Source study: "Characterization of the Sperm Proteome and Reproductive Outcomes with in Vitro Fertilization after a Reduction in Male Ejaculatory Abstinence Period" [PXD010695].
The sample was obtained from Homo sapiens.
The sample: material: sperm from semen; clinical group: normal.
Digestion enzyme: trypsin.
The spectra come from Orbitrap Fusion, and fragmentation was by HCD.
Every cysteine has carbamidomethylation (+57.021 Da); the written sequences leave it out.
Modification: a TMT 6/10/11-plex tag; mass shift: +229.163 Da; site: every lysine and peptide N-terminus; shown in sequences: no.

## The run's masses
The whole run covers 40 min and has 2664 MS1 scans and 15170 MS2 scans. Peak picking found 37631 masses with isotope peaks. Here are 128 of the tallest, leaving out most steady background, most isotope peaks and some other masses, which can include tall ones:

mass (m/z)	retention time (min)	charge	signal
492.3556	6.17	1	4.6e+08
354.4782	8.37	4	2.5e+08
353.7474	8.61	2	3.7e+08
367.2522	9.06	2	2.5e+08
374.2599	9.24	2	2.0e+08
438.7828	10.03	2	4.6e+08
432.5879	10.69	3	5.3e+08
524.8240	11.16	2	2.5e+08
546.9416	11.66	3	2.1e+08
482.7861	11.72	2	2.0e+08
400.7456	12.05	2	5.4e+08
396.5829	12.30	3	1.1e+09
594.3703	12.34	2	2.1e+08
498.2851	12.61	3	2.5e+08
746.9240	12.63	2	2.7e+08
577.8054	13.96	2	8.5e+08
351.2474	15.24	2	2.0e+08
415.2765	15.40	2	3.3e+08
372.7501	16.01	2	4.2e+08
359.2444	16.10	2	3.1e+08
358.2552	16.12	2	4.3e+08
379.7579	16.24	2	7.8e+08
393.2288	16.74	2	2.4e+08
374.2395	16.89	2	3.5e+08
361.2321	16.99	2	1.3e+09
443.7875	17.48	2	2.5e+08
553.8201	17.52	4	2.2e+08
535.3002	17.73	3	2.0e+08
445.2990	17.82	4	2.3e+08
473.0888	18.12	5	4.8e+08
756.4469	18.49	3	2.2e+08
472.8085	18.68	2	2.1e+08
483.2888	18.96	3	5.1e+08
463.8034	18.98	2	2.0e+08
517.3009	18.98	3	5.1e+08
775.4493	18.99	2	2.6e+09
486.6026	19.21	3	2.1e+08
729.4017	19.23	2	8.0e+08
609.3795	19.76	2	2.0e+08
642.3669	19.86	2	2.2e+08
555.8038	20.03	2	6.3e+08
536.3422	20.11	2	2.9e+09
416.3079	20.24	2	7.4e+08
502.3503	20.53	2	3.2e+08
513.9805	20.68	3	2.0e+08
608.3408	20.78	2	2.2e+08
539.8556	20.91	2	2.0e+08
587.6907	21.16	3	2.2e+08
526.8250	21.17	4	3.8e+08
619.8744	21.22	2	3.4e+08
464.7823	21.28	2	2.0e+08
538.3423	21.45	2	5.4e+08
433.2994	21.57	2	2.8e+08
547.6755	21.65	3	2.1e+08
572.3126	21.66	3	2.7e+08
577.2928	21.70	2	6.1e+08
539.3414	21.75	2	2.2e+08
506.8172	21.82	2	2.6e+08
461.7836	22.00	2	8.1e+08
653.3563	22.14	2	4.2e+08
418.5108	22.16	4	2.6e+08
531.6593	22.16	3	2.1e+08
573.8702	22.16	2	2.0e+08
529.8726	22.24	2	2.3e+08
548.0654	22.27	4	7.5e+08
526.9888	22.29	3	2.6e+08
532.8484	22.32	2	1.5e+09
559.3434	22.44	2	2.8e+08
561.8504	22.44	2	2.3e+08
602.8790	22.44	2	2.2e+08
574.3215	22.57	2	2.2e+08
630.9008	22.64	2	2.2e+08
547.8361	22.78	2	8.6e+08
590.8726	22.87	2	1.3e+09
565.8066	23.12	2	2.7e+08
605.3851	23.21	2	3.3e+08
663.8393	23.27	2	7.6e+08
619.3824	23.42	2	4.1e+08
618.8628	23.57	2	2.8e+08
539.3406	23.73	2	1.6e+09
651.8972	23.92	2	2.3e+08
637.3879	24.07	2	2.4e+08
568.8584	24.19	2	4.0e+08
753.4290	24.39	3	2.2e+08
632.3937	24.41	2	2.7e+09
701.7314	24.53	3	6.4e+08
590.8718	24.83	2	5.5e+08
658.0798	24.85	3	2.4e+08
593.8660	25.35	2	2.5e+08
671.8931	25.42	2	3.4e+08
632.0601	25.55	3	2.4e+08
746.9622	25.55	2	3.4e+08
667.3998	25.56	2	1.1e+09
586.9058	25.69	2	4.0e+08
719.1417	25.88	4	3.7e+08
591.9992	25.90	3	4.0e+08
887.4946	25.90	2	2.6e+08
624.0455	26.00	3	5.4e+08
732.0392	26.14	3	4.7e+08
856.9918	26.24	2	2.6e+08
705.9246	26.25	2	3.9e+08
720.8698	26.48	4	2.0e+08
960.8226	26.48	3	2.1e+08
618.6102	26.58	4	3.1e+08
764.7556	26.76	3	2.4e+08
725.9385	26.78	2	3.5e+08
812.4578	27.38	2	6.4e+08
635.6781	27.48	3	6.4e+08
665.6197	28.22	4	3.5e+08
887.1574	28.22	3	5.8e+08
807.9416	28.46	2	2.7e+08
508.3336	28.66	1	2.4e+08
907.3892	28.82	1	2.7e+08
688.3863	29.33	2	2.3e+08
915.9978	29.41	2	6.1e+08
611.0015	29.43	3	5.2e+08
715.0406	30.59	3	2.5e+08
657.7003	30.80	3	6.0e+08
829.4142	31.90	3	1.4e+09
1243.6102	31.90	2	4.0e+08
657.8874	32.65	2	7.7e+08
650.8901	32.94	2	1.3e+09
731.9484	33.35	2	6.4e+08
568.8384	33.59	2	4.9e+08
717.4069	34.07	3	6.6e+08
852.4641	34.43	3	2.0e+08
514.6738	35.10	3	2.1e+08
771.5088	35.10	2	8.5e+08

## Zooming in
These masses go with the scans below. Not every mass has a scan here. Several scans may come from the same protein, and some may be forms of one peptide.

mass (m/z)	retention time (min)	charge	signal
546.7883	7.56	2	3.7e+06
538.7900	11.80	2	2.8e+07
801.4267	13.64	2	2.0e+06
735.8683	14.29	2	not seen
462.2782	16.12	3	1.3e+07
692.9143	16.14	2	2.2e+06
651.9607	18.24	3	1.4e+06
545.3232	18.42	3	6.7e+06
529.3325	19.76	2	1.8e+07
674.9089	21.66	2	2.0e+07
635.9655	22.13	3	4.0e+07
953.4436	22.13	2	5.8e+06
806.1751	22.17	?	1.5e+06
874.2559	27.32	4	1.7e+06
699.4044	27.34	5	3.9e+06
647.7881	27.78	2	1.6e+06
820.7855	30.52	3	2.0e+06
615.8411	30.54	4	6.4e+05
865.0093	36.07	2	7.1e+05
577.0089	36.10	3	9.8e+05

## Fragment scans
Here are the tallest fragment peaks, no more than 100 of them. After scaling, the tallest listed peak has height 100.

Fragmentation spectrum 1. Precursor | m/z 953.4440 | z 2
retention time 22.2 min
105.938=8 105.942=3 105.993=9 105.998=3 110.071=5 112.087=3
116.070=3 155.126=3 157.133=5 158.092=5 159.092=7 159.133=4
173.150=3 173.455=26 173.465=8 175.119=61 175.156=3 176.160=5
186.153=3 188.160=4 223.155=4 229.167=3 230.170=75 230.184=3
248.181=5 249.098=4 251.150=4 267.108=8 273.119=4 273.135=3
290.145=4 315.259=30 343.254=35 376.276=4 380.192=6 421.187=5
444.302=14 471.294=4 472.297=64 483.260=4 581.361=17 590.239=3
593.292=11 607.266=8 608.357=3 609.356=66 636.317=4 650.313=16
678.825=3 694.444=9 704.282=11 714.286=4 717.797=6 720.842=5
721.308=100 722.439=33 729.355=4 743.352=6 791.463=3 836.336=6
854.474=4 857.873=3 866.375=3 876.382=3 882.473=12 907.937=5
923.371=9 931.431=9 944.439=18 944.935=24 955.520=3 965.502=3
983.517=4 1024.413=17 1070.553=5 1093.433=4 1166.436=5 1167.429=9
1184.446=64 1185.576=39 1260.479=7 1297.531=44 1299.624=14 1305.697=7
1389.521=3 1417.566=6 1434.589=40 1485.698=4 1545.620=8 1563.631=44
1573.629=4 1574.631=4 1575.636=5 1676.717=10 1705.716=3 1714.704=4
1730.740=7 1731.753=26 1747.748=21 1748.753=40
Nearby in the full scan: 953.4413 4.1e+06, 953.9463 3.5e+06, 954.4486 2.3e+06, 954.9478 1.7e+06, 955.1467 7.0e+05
Ions assigned: 175.12 y1; 290.15 y2; 421.19 y3; 607.27 y4; 721.31 y5; 836.34 y6; 923.37 y7; 1024.41 y8; 1184.45 y9; 1297.53 y10; 1434.59 y11; 717.80 y11(2+); 1563.63 y12; 343.25 b1; 472.30 b2; 609.36 b3; 722.44 b4; 882.47 b5; 983.52 b6; 1070.55 b7; 1185.58 b8; 593.29 b8(2+); 1299.62 b9; 650.31 b9(2+); 1485.70 b10; 743.35 b10(2+); 1731.75 b12; 158.09 y1-NH3; 273.12 y2-NH3; 590.24 y4-NH3; 704.28 y5-NH3; 1166.44 y9-H2O; 1167.43 y9-NH3; 1417.57 y11-NH3; 1545.62 y12-H2O; 965.50 b6-H2O; 483.26 b6-H2O(2+); 857.87 b12-NH3(2+); 315.26 a1; 444.30 a2; 581.36 a3; 694.44 a4; 854.47 a5; 955.52 a6; 944.44 prec-H2O(2+); 944.94 prec-NH3(2+); 223.16 internal HI-CO; 249.10 internal EH-H2O; 251.15 internal HI; 267.11 internal EH; 380.19 internal EHI; 110.07 immonium H; 112.09 immonium R-NH3; 159.09 immonium W; 230.17 intact tag
Candidate: IEHICTSDNWMDR (confidence 0.99)
Source protein: Epididymal secretory protein E3-beta (EDDM3B, P56851)

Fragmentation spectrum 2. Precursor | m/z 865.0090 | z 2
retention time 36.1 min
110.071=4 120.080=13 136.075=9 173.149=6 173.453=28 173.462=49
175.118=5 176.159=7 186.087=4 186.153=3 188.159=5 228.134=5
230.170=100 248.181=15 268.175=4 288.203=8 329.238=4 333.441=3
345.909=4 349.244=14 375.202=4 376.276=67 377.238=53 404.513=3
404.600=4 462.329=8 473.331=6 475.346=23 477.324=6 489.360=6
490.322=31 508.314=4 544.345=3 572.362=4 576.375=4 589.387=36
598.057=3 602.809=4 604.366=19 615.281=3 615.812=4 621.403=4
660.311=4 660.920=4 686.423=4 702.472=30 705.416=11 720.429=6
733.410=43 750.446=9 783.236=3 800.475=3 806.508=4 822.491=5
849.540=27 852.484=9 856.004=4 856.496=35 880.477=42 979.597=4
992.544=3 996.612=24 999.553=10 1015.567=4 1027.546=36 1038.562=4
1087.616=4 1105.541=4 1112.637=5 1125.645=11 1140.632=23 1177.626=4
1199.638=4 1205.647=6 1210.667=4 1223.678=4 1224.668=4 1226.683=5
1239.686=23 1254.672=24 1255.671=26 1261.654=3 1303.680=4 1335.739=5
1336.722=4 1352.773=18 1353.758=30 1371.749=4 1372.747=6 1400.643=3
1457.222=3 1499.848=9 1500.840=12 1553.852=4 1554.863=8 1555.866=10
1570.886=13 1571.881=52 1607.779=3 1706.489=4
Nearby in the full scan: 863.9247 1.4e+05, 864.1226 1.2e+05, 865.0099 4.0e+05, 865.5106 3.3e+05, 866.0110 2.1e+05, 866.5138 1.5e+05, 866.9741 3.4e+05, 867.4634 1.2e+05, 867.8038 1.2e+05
Ions assigned: 376.28 y1; 475.35 y2; 589.39 y3; 702.47 y4; 849.54 y5; 996.61 y6; 1125.65 y7; 1239.69 y8; 1352.77 y9; 377.24 b1; 490.32 b2; 604.37 b3; 733.41 b4; 880.48 b5; 1027.55 b6; 1140.63 b7; 1254.67 b8; 572.36 y3-NH3; 1335.74 b9-H2O; 1336.72 b9-NH3; 349.24 a1; 462.33 a2; 576.38 a3; 705.42 a4; 852.48 a5; 999.55 a6; 1112.64 a7; 1226.68 a8; 856.00 prec-H2O(2+); 856.50 prec-NH3(2+); 228.13 internal LN; 375.20 internal FLN; 120.08 immonium F; 230.17 intact tag; 1255.67 b8 isotope
Candidate: FLNEFFLNVK (confidence 0.99)
Source protein: Cysteine--tRNA ligase, cytoplasmic (CARS1, P49589)

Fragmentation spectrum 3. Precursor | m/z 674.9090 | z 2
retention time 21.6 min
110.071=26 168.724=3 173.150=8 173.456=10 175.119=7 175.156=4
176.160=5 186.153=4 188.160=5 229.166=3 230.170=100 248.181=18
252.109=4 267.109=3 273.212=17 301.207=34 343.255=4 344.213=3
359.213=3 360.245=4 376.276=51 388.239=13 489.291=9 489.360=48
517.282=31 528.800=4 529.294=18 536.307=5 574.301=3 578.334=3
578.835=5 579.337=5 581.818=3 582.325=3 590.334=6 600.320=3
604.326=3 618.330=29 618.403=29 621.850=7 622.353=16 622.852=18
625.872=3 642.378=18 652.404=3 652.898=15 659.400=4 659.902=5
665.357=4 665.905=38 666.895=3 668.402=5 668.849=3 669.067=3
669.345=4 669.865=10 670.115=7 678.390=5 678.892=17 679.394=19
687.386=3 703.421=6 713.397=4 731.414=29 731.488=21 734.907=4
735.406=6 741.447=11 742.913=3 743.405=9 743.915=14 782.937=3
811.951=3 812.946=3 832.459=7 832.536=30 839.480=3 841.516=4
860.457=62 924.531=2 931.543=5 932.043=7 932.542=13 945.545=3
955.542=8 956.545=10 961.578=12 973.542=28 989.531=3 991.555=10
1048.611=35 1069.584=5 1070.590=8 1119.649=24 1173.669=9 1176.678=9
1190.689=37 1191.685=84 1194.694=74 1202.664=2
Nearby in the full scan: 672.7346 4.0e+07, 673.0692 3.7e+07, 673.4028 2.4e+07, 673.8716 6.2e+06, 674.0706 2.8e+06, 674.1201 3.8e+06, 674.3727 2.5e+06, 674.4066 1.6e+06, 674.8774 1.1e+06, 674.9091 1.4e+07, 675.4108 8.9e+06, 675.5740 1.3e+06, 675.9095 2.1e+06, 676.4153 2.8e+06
Ions assigned: 376.28 y1; 489.36 y2; 618.40 y3; 731.49 y4; 832.54 y5; 961.58 y6; 1048.61 y7; 301.21 b1; 388.24 b2; 517.28 b3; 618.33 b4; 731.41 b5; 860.46 b6; 973.54 b7; 600.32 b4-H2O; 713.40 b5-H2O; 273.21 a1; 360.25 a2; 489.29 a3; 590.33 a4; 703.42 a5; 832.46 a6; 945.55 a7; 665.91 prec-H2O(2+); 230.17 intact tag
Candidate: ASETLELK (confidence 0.99)
Source protein: Tektin-like protein 1 (TEKTL1, Q8IYK2)

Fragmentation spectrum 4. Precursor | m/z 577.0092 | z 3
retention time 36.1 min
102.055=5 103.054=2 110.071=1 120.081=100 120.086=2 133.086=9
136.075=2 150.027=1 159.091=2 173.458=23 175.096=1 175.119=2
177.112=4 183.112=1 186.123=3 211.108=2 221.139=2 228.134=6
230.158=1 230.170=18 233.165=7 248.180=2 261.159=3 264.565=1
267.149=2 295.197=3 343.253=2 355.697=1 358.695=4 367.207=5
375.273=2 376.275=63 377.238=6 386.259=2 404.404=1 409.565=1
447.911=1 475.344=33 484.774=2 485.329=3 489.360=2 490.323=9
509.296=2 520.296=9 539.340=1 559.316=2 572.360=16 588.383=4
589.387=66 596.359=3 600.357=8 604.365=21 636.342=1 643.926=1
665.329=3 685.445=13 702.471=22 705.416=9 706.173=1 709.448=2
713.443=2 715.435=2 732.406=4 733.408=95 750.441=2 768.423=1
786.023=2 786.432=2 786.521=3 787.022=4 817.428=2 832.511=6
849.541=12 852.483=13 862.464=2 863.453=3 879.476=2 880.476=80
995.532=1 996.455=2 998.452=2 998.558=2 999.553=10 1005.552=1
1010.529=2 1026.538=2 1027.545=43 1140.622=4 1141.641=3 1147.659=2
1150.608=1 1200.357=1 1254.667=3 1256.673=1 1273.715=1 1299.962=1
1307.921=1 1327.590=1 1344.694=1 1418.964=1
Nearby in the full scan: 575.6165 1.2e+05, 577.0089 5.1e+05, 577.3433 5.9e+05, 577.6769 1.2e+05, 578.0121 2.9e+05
The same neutral mass as scan 2, at another charge and at about the same time. The peaks in common include that scan's b6, b7, b8, y1, y2, y3, y4 and y5.
Ions assigned: 376.28 y1; 475.34 y2; 589.39 y3; 295.20 y3(2+); 702.47 y4; 849.54 y5; 377.24 b1; 490.32 b2; 604.37 b3; 733.41 b4; 880.48 b5; 1027.55 b6; 1140.62 b7; 1254.67 b8; 572.36 y3-NH3; 685.45 y4-NH3; 832.51 y5-NH3; 862.46 b5-H2O; 863.45 b5-NH3; 705.42 a4; 852.48 a5; 999.55 a6; 228.13 internal LN; 233.17 internal FL-CO; 261.16 internal FL; 102.06 immonium E; 120.08 immonium F; 230.17 intact tag
Candidate: FLNEFFLNVK (confidence 0.99)
Source protein: Cysteine--tRNA ligase, cytoplasmic (CARS1, P49589)

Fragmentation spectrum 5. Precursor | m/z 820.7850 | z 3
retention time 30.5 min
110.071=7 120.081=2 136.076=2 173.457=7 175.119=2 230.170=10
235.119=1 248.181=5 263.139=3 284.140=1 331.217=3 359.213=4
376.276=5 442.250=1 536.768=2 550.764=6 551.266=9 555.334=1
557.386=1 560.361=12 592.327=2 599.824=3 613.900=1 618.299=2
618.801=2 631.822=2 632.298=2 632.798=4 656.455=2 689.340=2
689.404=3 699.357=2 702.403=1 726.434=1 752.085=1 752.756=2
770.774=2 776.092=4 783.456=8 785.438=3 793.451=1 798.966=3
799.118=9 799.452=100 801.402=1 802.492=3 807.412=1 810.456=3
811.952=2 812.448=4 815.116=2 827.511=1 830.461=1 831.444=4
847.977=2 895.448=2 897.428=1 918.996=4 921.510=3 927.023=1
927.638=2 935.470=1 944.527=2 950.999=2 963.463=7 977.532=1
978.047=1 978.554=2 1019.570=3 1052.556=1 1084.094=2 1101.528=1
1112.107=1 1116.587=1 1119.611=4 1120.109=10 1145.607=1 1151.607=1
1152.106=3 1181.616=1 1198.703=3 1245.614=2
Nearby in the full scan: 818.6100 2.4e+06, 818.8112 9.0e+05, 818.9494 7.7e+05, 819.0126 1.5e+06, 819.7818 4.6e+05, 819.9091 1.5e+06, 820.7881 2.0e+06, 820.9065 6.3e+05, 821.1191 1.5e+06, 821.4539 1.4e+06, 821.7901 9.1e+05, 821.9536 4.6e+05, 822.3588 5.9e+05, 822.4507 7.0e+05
Ions assigned: 376.28 y1; 560.36 y3; 689.40 y4; 802.49 y5; 1198.70 y8; 726.43 y10(2+); 783.46 y12(2+); 847.98 y13(2+); 921.51 y14(2+); 978.05 y15(2+); 359.21 b1; 895.45 b5; 631.82 b9(2+); 951.00 b14(2+); 442.25 b2-CH4SO; 555.33 b3-CH4SO; 702.40 b4-CH4SO; 831.44 b5-CH4SO; 1245.61 b9-NH3; 331.22 a1; 799.45 prec-CH4SO(3+); 815.12 prec-NH3(3+); 120.08 immonium F; 230.17 intact tag; 978.55 y15(2+) isotope
Candidate: EM[Oxidation]LFEGGPRPWILEPSK (confidence 0.99)
Source protein: Nuclear pore membrane glycoprotein 210 (NUP210, Q8TEM1)

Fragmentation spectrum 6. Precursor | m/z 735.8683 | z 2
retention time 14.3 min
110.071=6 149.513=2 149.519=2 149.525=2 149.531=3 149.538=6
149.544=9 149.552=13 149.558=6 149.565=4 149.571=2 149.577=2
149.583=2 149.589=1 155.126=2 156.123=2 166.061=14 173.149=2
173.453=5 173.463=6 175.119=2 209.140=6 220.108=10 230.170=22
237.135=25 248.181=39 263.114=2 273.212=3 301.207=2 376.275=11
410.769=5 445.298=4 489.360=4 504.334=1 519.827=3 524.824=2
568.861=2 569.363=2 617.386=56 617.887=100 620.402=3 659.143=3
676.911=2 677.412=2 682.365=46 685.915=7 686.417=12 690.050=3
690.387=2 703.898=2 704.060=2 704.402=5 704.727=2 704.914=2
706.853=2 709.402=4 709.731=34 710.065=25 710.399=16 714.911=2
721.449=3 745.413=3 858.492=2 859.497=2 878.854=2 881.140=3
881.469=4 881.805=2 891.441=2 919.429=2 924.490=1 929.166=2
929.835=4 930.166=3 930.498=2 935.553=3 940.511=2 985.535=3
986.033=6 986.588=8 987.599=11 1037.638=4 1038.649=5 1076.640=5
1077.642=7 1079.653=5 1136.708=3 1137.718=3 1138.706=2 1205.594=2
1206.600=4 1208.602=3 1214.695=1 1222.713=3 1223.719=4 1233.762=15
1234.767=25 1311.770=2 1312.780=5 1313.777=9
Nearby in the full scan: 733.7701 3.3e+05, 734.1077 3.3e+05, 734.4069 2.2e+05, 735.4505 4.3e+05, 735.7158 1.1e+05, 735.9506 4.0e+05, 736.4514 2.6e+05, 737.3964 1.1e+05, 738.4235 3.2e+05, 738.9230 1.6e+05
Ions assigned: -
Candidate: not identified

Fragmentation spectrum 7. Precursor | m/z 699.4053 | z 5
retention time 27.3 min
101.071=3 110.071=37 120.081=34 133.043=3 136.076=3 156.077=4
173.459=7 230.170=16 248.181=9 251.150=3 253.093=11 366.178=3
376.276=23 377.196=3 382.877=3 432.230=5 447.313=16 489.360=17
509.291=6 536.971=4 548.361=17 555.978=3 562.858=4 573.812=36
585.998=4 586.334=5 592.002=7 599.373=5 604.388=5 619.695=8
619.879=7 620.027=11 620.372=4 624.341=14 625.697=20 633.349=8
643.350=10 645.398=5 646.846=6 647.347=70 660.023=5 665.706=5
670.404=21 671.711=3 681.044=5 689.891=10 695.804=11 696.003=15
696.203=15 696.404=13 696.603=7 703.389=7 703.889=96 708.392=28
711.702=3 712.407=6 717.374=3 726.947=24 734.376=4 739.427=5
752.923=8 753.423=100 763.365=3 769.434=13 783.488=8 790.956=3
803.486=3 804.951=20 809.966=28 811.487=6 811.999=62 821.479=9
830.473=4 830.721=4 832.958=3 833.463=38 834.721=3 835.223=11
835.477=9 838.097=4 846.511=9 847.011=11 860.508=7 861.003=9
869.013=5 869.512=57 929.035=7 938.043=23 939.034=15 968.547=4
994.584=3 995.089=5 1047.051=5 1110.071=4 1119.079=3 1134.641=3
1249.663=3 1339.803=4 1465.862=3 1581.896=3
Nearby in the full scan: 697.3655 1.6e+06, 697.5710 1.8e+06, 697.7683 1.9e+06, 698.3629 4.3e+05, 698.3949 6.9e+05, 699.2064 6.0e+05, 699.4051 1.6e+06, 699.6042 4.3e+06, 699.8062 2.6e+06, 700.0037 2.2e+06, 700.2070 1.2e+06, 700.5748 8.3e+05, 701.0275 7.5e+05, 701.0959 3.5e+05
Ions assigned: 376.28 y1; 489.36 y2; 604.39 y3; 562.86 y5(2+); 619.88 y6(2+); 1339.80 y7; 670.40 y7(2+); 726.95 y8(2+); 783.49 y9(2+); 812.00 y10(2+); 869.51 y11(2+); 938.04 y12(2+); 625.70 y12(3+); 994.58 y13(2+); 432.23 b2; 509.29 b5(2+); 573.81 b6(2+); 647.35 b7(2+); 703.89 b8(2+); 753.42 b9(2+); 809.97 b10(2+); 586.00 b11(3+); 624.34 b12(3+); 643.35 b13(3+); 681.04 b14(3+); 803.49 y10-NH3(2+); 860.51 y11-H2O(2+); 861.00 y11-NH3(2+); 929.04 y12-H2O(2+); 695.80 prec-H2O(5+); 696.00 prec-NH3(5+); 251.15 internal IH; 253.09 internal HN[Deamidated]; 366.18 internal IHN[Deamidated]; 110.07 immonium H; 120.08 immonium F; 136.08 immonium Y; 230.17 intact tag; 586.33 b11(3+) isotope; 696.20 prec-NH3(5+) isotope; 696.40 prec-NH3(5+) 2nd isotope; 696.60 prec-NH3(5+) 3rd isotope; 995.09 y13(2+) isotope
Candidate: SDKNNEFIVIHN[Deamidated]GIITNYKDLK (confidence 0.95)
Source protein: Glutamine--fructose-6-phosphate aminotransferase [isomerizing] 1 (GFPT1, Q06210)

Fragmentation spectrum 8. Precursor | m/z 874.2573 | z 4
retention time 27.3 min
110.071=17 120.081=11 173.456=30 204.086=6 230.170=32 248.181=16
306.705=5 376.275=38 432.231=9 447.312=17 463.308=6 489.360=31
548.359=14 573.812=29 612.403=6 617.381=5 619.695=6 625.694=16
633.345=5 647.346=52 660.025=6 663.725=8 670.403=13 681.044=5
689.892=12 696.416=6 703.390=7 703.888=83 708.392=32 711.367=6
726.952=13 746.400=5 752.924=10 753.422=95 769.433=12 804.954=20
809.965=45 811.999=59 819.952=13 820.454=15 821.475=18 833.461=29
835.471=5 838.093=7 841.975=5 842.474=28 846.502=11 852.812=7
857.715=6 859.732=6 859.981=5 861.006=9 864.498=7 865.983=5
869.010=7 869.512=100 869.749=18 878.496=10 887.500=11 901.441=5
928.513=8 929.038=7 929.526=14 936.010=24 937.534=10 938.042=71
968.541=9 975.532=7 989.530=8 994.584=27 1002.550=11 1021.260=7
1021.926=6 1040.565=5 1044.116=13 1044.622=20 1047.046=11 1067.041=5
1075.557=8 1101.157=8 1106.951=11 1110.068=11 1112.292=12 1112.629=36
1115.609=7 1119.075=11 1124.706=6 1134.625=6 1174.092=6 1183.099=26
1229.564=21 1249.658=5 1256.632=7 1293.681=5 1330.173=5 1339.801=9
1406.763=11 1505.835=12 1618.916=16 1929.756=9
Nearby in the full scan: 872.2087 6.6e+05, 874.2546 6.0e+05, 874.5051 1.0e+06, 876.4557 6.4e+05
Ions assigned: 376.28 y1; 489.36 y2; 1124.71 y5; 1339.80 y7; 670.40 y7(2+); 726.95 y8(2+); 812.00 y10(2+); 869.51 y11(2+); 938.04 y12(2+); 625.69 y12(3+); 994.58 y13(2+); 1044.12 y14(2+); 696.42 y14(3+); 1021.26 y20(3+); 432.23 b2; 573.81 b6(2+); 1293.68 b7; 647.35 b7(2+); 1406.76 b8; 703.89 b8(2+); 1505.84 b9; 753.42 b9(2+); 1618.92 b10; 809.97 b10(2+); 878.50 b11(2+); 936.01 b12(2+); 681.04 b14(3+); 861.01 y11-NH3(2+); 929.04 y12-H2O(2+); 929.53 y12-NH3(2+); 869.75 prec-NH3(4+); 110.07 immonium H; 120.08 immonium F; 230.17 intact tag; 1044.62 y14(2+) isotope
Candidate: SDKNNEFIVIHN[Deamidated]GIITNYKDLK isolated at M+1 (confidence 0.90)
Source protein: Glutamine--fructose-6-phosphate aminotransferase [isomerizing] 1 (GFPT1, Q06210)

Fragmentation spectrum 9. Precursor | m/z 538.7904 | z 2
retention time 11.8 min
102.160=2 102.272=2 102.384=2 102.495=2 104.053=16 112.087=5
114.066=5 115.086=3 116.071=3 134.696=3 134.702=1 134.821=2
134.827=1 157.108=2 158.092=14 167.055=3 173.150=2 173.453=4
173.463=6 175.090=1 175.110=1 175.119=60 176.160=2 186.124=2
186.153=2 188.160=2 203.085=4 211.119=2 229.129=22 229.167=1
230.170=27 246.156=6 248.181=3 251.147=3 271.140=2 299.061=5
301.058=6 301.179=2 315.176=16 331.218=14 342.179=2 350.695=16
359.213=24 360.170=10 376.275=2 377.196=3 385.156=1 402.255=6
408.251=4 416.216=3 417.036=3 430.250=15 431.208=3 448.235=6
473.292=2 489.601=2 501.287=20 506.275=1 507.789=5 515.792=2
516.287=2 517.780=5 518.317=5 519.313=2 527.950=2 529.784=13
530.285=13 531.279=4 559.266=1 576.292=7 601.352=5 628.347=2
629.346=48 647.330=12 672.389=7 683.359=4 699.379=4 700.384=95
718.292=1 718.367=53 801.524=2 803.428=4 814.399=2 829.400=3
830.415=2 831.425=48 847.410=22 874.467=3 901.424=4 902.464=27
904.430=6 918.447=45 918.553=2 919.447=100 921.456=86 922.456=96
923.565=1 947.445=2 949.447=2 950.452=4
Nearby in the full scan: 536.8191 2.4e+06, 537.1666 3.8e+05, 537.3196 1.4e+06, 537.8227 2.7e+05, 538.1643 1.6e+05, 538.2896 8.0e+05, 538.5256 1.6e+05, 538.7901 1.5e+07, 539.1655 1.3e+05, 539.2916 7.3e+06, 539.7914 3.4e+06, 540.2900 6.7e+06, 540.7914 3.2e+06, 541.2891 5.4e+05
Ions assigned: 175.12 y1; 246.16 y2; 377.20 y3; 448.24 y4; 576.29 y5; 647.33 y6; 718.37 y7; 359.21 b1; 430.25 b2; 501.29 b3; 629.35 b4; 700.38 b5; 831.43 b6; 902.46 b7; 157.11 y1-H2O; 158.09 y1-NH3; 229.13 y2-NH3; 360.17 y3-NH3; 431.21 y4-NH3; 559.27 y5-NH3; 683.36 b5-NH3; 814.40 b6-NH3; 331.22 a1; 402.26 a2; 473.29 a3; 601.35 a4; 672.39 a5; 803.43 a6; 874.47 a7; 529.78 prec-H2O(2+); 175.09 internal AM-CO; 203.09 internal AM; 271.14 internal AAQ; 342.18 internal AAQA; 104.05 immonium M; 112.09 immonium R-NH3; 230.17 intact tag; 530.29 prec-H2O(2+) isotope
Candidate: EAAQAMAR (confidence 0.99)
Source protein: Tektin-like protein 1 (TEKTL1, Q8IYK2)

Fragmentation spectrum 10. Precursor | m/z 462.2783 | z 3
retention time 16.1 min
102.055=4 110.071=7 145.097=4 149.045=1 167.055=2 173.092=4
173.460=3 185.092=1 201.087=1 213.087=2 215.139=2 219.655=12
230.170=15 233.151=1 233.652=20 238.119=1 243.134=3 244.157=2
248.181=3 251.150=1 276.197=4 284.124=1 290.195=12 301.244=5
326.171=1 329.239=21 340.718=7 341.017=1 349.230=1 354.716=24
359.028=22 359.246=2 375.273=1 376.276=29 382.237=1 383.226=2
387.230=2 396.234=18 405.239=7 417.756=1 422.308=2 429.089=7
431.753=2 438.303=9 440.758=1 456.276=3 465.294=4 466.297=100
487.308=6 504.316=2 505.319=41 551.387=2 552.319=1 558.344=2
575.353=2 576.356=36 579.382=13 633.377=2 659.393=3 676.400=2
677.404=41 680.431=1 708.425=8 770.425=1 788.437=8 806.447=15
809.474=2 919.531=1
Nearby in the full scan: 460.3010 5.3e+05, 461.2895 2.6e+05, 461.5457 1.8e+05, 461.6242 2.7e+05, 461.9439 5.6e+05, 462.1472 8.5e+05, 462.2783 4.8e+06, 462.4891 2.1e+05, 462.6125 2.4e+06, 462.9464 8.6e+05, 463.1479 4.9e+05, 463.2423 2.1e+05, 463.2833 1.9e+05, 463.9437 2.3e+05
Ions assigned: 376.28 y1; 505.32 y2; 576.36 y3; 677.40 y4; 806.45 y5; 919.53 y6; 329.24 b1; 466.30 b2; 233.65 b2(2+); 579.38 b3; 290.20 b3(2+); 708.43 b4; 354.72 b4(2+); 809.47 b5; 405.24 b5(2+); 440.76 b6(2+); 359.25 y1-NH3; 487.31 y2-H2O; 244.16 y2-H2O(2+); 558.34 y3-H2O; 659.39 y4-H2O; 788.44 y5-H2O; 396.23 b5-H2O(2+); 431.75 b6-H2O(2+); 301.24 a1; 438.30 a2; 551.39 a3; 680.43 a4; 456.28 prec-H2O(3+); 145.10 internal TA-CO; 173.09 internal TA; 201.09 internal AE; 215.14 internal LE-CO; 243.13 internal LE; 251.15 internal HL; 102.06 immonium E; 110.07 immonium H; 230.17 intact tag
Candidate: VHLETAEK (confidence 0.99)
Source protein: Tektin-like protein 1 (TEKTL1, Q8IYK2)

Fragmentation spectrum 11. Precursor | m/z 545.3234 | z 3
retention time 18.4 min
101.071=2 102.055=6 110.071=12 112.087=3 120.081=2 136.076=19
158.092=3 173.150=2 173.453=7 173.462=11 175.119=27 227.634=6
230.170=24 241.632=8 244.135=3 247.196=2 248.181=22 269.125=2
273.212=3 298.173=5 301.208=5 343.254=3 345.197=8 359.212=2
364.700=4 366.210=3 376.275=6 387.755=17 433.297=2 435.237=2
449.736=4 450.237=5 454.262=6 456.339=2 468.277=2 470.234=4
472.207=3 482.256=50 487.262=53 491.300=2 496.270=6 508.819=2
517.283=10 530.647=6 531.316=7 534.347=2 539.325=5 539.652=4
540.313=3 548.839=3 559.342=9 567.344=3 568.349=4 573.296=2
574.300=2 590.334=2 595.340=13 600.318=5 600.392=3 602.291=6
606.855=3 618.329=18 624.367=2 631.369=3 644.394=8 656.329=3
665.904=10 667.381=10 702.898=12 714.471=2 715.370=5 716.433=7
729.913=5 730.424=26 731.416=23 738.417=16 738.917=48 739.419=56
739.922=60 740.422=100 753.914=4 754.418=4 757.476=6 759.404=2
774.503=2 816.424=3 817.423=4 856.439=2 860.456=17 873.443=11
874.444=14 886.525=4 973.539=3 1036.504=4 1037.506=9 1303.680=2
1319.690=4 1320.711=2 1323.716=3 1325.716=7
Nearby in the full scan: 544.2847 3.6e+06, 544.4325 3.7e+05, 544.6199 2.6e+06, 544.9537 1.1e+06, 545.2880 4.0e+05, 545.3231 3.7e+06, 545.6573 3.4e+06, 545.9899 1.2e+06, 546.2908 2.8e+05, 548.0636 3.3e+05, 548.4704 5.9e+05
Relative to scan 3, the neutral mass is about 285.14 Da heavier. Shared peaks include that scan's b1, b3, b4, b5, b6 and b7. Shifted by that mass: that scan's y2 to 774.50 (y4 here).
Ions assigned: 175.12 y1; 774.50 y4; 387.76 y4(2+); 508.82 y6(2+); 559.34 y7(2+); 667.38 y9(2+); 301.21 b1; 517.28 b3; 618.33 b4; 731.42 b5; 860.46 b6; 973.54 b7; 665.90 b8(2+); 730.42 b9(2+); 158.09 y1-NH3; 644.39 y3-NH3; 757.48 y4-NH3; 886.53 y5-NH3; 600.32 b4-H2O; 273.21 a1; 590.33 a4; 539.33 prec-H2O(3+); 539.65 prec-NH3(3+); 600.39 internal ELK; 102.06 immonium E; 112.09 immonium R-NH3; 230.17 intact tag
Candidate: ASETLELKER (confidence 0.99)
Source protein: Tektin-like protein 1 (TEKTL1, Q8IYK2)
Likely also present: DHLYGTLDPNTR [z=3] - 482.26 b2; 487.26 y4; 595.34 b3; 602.29 y5; 715.37 y6; 816.42 y7; 873.44 y8; 1036.50 y9

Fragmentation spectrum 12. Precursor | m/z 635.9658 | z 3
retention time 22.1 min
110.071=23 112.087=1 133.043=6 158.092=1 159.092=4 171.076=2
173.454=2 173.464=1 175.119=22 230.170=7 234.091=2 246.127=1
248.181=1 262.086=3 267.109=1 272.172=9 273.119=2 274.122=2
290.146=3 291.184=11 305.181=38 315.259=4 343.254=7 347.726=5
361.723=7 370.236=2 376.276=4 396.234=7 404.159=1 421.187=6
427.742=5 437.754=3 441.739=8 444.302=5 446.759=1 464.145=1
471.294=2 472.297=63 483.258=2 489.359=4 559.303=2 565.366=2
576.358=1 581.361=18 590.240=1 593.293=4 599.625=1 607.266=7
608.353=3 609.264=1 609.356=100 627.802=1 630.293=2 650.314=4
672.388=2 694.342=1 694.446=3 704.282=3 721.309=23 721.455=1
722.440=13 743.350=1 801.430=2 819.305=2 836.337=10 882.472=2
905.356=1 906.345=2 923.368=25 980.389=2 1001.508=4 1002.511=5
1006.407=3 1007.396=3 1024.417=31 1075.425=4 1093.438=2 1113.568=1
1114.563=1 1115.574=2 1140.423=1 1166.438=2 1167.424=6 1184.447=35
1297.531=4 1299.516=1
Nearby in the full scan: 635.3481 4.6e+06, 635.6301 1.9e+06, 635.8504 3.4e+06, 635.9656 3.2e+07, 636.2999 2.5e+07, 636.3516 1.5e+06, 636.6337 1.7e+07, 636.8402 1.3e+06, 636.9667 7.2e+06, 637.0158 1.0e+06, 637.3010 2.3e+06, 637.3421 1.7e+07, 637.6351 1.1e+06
Same neutral mass as scan 1, at another charge and at about the same time. Recurring here: scan 1's y3, y4, y5, y6, y7, y8, y9 and y10.
Ions assigned: 175.12 y1; 290.15 y2; 421.19 y3; 607.27 y4; 721.31 y5; 836.34 y6; 923.37 y7; 1024.42 y8; 1184.45 y9; 1297.53 y10; 343.25 b1; 472.30 b2; 609.36 b3; 305.18 b3(2+); 722.44 b4; 361.72 b4(2+); 882.47 b5; 441.74 b5(2+); 593.29 b8(2+); 650.31 b9(2+); 743.35 b10(2+); 158.09 y1-NH3; 273.12 y2-NH3; 404.16 y3-NH3; 590.24 y4-NH3; 704.28 y5-NH3; 819.31 y6-NH3; 905.36 y7-H2O; 906.35 y7-NH3; 1006.41 y8-H2O; 1007.40 y8-NH3; 1166.44 y9-H2O; 1167.42 y9-NH3; 483.26 b6-H2O(2+); 315.26 a1; 444.30 a2; 581.36 a3; 694.45 a4; 630.29 prec-NH3(3+); 234.09 internal CT-CO; 246.13 internal IC-CO; 262.09 internal CT; 267.11 internal EH; 274.12 internal IC; 464.15 internal CTSD; 110.07 immonium H; 112.09 immonium R-NH3; 133.04 immonium C(cam); 159.09 immonium W; 230.17 intact tag
Candidate: IEHICTSDNWMDR (confidence 0.99)
Source protein: Epididymal secretory protein E3-beta (EDDM3B, P56851)

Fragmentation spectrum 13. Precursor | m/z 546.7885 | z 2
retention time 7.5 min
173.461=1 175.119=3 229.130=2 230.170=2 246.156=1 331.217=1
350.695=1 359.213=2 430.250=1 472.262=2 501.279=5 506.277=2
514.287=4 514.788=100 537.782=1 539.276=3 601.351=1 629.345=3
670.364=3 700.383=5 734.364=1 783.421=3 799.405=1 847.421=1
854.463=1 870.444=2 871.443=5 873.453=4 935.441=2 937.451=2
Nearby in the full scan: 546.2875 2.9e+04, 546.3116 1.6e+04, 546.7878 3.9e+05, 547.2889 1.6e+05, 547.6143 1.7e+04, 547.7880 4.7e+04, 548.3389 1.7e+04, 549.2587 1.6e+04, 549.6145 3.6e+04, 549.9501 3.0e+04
Against scan 9, the neutral mass is about 16.00 Da heavier. Shared peaks include scan 9's b1, b2, b4, b5, y1 and y2. Shifted by that mass: that scan's b6 to 847.42, y7 to 734.36.
Ions assigned: 175.12 y1; 246.16 y2; 734.36 y7; 359.21 b1; 430.25 b2; 629.35 b4; 700.38 b5; 847.42 b6; 229.13 y2-NH3; 670.36 y7-CH4SO; 783.42 b6-CH4SO; 331.22 a1; 601.35 a4; 514.79 prec-CH4SO(2+); 537.78 prec-H2O(2+); 230.17 intact tag
Candidate: EAAQAM[Oxidation]AR (confidence 0.99)
Source protein: Tektin-like protein 1 (TEKTL1, Q8IYK2)

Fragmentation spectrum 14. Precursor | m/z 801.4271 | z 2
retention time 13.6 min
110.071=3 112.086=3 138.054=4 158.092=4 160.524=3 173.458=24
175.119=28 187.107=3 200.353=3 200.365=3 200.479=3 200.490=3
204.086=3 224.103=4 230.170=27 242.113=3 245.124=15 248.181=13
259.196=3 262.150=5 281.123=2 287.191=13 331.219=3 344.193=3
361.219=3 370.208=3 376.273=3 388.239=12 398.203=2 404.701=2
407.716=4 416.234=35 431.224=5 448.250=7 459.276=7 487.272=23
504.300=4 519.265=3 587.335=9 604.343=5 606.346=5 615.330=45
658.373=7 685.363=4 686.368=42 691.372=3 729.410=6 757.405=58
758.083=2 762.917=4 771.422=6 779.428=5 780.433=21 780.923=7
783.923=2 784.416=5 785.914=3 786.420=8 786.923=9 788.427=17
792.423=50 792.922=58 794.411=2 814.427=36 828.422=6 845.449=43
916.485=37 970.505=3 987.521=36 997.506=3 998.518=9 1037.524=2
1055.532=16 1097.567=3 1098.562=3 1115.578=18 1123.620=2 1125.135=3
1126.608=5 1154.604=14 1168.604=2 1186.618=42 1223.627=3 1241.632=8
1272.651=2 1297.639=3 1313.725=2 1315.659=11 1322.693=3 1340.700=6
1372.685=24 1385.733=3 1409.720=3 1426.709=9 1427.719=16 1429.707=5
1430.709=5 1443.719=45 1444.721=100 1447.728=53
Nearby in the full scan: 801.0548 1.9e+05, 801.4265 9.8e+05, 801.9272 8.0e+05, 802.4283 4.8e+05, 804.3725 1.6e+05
Ions assigned: 175.12 y1; 262.15 y2; 361.22 y3; 448.25 y4; 604.34 y6; 691.37 y7; 788.43 y8; 845.45 y9; 916.49 y10; 987.52 y11; 1115.58 y12; 1186.62 y13; 1315.66 y14; 287.19 b1; 416.23 b2; 487.27 b3; 615.33 b4; 686.37 b5; 757.41 b6; 814.43 b7; 998.52 b9; 1055.53 b10; 1154.60 b11; 1241.63 b12; 1340.70 b13; 158.09 y1-NH3; 245.12 y2-NH3; 344.19 y3-NH3; 431.22 y4-NH3; 828.42 y9-NH3; 1097.57 y12-H2O; 1098.56 y12-NH3; 1168.60 y13-H2O; 1297.64 y14-H2O; 1037.52 b10-H2O; 1223.63 b12-H2O; 1322.69 b13-H2O; 1409.72 b14-H2O; 259.20 a1; 388.24 a2; 459.28 a3; 587.34 a4; 658.37 a5; 729.41 a6; 1126.61 a11; 792.42 prec-H2O(2+); 187.11 internal VS; 224.10 internal GPS-H2O; 242.11 internal GPS; 112.09 immonium R-NH3; 230.17 intact tag; 792.92 prec-H2O(2+) isotope
Candidate: GEAQAAGPSGVSVSR (confidence 0.99)
Source protein: Kelch repeat and BTB domain-containing protein 11 (KBTBD11, O94819)

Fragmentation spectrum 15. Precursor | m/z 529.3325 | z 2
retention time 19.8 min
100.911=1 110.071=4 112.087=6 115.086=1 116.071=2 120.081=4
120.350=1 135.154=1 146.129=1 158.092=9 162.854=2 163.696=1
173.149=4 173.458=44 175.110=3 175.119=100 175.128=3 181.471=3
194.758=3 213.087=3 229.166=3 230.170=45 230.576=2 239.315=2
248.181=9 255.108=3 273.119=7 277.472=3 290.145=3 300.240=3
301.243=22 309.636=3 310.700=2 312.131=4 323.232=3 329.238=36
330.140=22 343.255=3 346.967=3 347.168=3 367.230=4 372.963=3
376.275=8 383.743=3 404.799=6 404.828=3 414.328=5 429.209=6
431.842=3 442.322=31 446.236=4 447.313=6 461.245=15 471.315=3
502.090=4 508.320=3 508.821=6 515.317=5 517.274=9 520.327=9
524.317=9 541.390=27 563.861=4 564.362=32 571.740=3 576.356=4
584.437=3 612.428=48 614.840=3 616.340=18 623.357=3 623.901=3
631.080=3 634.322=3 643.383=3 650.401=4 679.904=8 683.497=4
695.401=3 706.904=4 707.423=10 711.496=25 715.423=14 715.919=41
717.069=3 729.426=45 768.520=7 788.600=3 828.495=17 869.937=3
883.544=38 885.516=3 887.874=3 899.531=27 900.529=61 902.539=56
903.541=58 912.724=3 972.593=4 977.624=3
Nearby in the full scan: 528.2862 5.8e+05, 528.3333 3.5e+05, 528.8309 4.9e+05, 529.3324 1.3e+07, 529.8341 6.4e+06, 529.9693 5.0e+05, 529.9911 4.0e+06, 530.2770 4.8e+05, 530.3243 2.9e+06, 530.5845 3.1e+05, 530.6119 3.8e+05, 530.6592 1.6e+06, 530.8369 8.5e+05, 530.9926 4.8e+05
Ions assigned: 175.12 y1; 290.15 y2; 347.17 y3; 446.24 y4; 517.27 y5; 616.34 y6; 729.43 y7; 329.24 b1; 442.32 b2; 541.39 b3; 612.43 b4; 711.50 b5; 768.52 b6; 883.54 b7; 158.09 y1-NH3; 273.12 y2-NH3; 330.14 y3-NH3; 429.21 y4-NH3; 301.24 a1; 414.33 a2; 584.44 a4; 683.50 a5; 520.33 prec-H2O(2+); 112.09 immonium R-NH3; 230.17 intact tag
Candidate: VIVAVGDR (confidence 0.99)
Source protein: Nuclear pore membrane glycoprotein 210 (NUP210, Q8TEM1)

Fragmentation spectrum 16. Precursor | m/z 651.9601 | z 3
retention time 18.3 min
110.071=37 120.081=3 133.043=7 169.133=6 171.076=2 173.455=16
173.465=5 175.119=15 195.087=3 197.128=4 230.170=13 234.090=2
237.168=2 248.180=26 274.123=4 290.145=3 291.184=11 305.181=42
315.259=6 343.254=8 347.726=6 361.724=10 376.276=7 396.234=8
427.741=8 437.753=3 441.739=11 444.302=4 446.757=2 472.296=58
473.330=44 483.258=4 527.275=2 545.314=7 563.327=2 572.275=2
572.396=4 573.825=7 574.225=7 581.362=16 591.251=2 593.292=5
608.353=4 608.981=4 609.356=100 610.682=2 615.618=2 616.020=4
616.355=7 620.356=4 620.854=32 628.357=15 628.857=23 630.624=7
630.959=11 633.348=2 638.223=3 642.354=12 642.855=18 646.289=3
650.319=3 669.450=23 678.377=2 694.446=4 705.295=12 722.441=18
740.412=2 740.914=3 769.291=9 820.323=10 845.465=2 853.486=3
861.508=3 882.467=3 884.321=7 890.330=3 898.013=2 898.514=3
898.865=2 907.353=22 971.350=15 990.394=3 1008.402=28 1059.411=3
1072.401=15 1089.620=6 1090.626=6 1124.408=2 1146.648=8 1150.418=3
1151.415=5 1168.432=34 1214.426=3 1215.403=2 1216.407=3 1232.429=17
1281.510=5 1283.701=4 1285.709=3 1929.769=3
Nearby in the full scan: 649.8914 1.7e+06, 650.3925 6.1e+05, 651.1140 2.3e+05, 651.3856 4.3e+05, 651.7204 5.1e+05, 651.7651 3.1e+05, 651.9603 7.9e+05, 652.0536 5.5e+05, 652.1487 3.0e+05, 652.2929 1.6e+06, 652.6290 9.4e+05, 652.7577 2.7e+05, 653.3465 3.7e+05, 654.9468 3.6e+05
Compared with scan 12, the neutral mass is about 47.98 Da heavier. The peaks in common include that scan's b4, b4(2+), b5, b5(2+), b8(2+), b9(2+), y1 and y2. Shifted by that mass: that scan's y5 to 769.29, y6 to 884.32, y7 to 971.35, y8 to 1072.40, y9 to 1232.43.
Ions assigned: 175.12 y1; 290.15 y2; 769.29 y5; 884.32 y6; 971.35 y7; 1072.40 y8; 1232.43 y9; 343.25 b1; 472.30 b2; 609.36 b3; 305.18 b3(2+); 722.44 b4; 361.72 b4(2+); 882.47 b5; 441.74 b5(2+); 593.29 b8(2+); 650.32 b9(2+); 591.25 y4-CH4SO; 638.22 y4-NH3; 705.30 y5-CH4SO; 820.32 y6-CH4SO; 907.35 y7-CH4SO; 1008.40 y8-CH4SO; 1168.43 y9-CH4SO; 1214.43 y9-H2O; 1215.40 y9-NH3; 1281.51 y10-CH4SO; 483.26 b6-H2O(2+); 315.26 a1; 444.30 a2; 581.36 a3; 694.45 a4; 630.62 prec-CH4SO(3+); 646.29 prec-NH3(3+); 274.12 internal IC; 110.07 immonium H; 133.04 immonium C(cam); 230.17 intact tag; 630.96 prec-CH4SO(3+) isotope; 1216.41 y9-NH3 isotope
Candidate: IEHICTSDNW[Dioxidation]M[Oxidation]DR (confidence 0.90)
Source protein: Epididymal secretory protein E3-beta (EDDM3B, P56851)

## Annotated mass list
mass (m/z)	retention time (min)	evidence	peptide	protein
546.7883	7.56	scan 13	EAAQAM[Oxidation]AR	TEKTL1
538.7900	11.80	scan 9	EAAQAMAR	TEKTL1
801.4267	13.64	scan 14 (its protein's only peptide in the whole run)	GEAQAAGPSGVSVSR	KBTBD11 (rests on one peptide)
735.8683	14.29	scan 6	unlabelled	-
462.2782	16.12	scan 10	VHLETAEK	TEKTL1
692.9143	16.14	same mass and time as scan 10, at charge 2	VHLETAEK	TEKTL1
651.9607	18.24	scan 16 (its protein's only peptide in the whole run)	IEHICTSDNW[Dioxidation]M[Oxidation]DR	EDDM3B (rests on one peptide)
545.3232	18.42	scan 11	ASETLELKER	TEKTL1
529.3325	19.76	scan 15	VIVAVGDR	NUP210
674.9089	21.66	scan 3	ASETLELK	TEKTL1
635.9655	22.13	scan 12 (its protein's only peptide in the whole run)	IEHICTSDNWMDR	EDDM3B (rests on one peptide)
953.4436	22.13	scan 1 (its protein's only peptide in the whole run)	IEHICTSDNWMDR	EDDM3B (rests on one peptide)
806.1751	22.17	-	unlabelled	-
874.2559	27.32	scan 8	SDKNNEFIVIHN[Deamidated]GIITNYKDLK isolated at M+1	GFPT1
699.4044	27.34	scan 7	SDKNNEFIVIHN[Deamidated]GIITNYKDLK	GFPT1
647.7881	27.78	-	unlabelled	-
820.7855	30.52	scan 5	EM[Oxidation]LFEGGPRPWILEPSK	NUP210
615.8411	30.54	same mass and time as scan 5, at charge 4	EM[Oxidation]LFEGGPRPWILEPSK	NUP210
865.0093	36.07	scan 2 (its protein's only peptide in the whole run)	FLNEFFLNVK	CARS1 (rests on one peptide)
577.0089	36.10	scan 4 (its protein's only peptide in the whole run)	FLNEFFLNVK	CARS1 (rests on one peptide)

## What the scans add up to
- Scans 3, 9, 10, 11 and 13: 4 peptides of Tektin-like protein 1 (TEKTL1, Q8IYK2). These scans cover residues 23-30, 340-349 and 385-392 of its 499 residues.
- Scans 5 and 15: 2 peptides of Nuclear pore membrane glycoprotein 210 (NUP210, Q8TEM1). These scans cover residues 661-677 and 1577-1584 of its 1887 residues.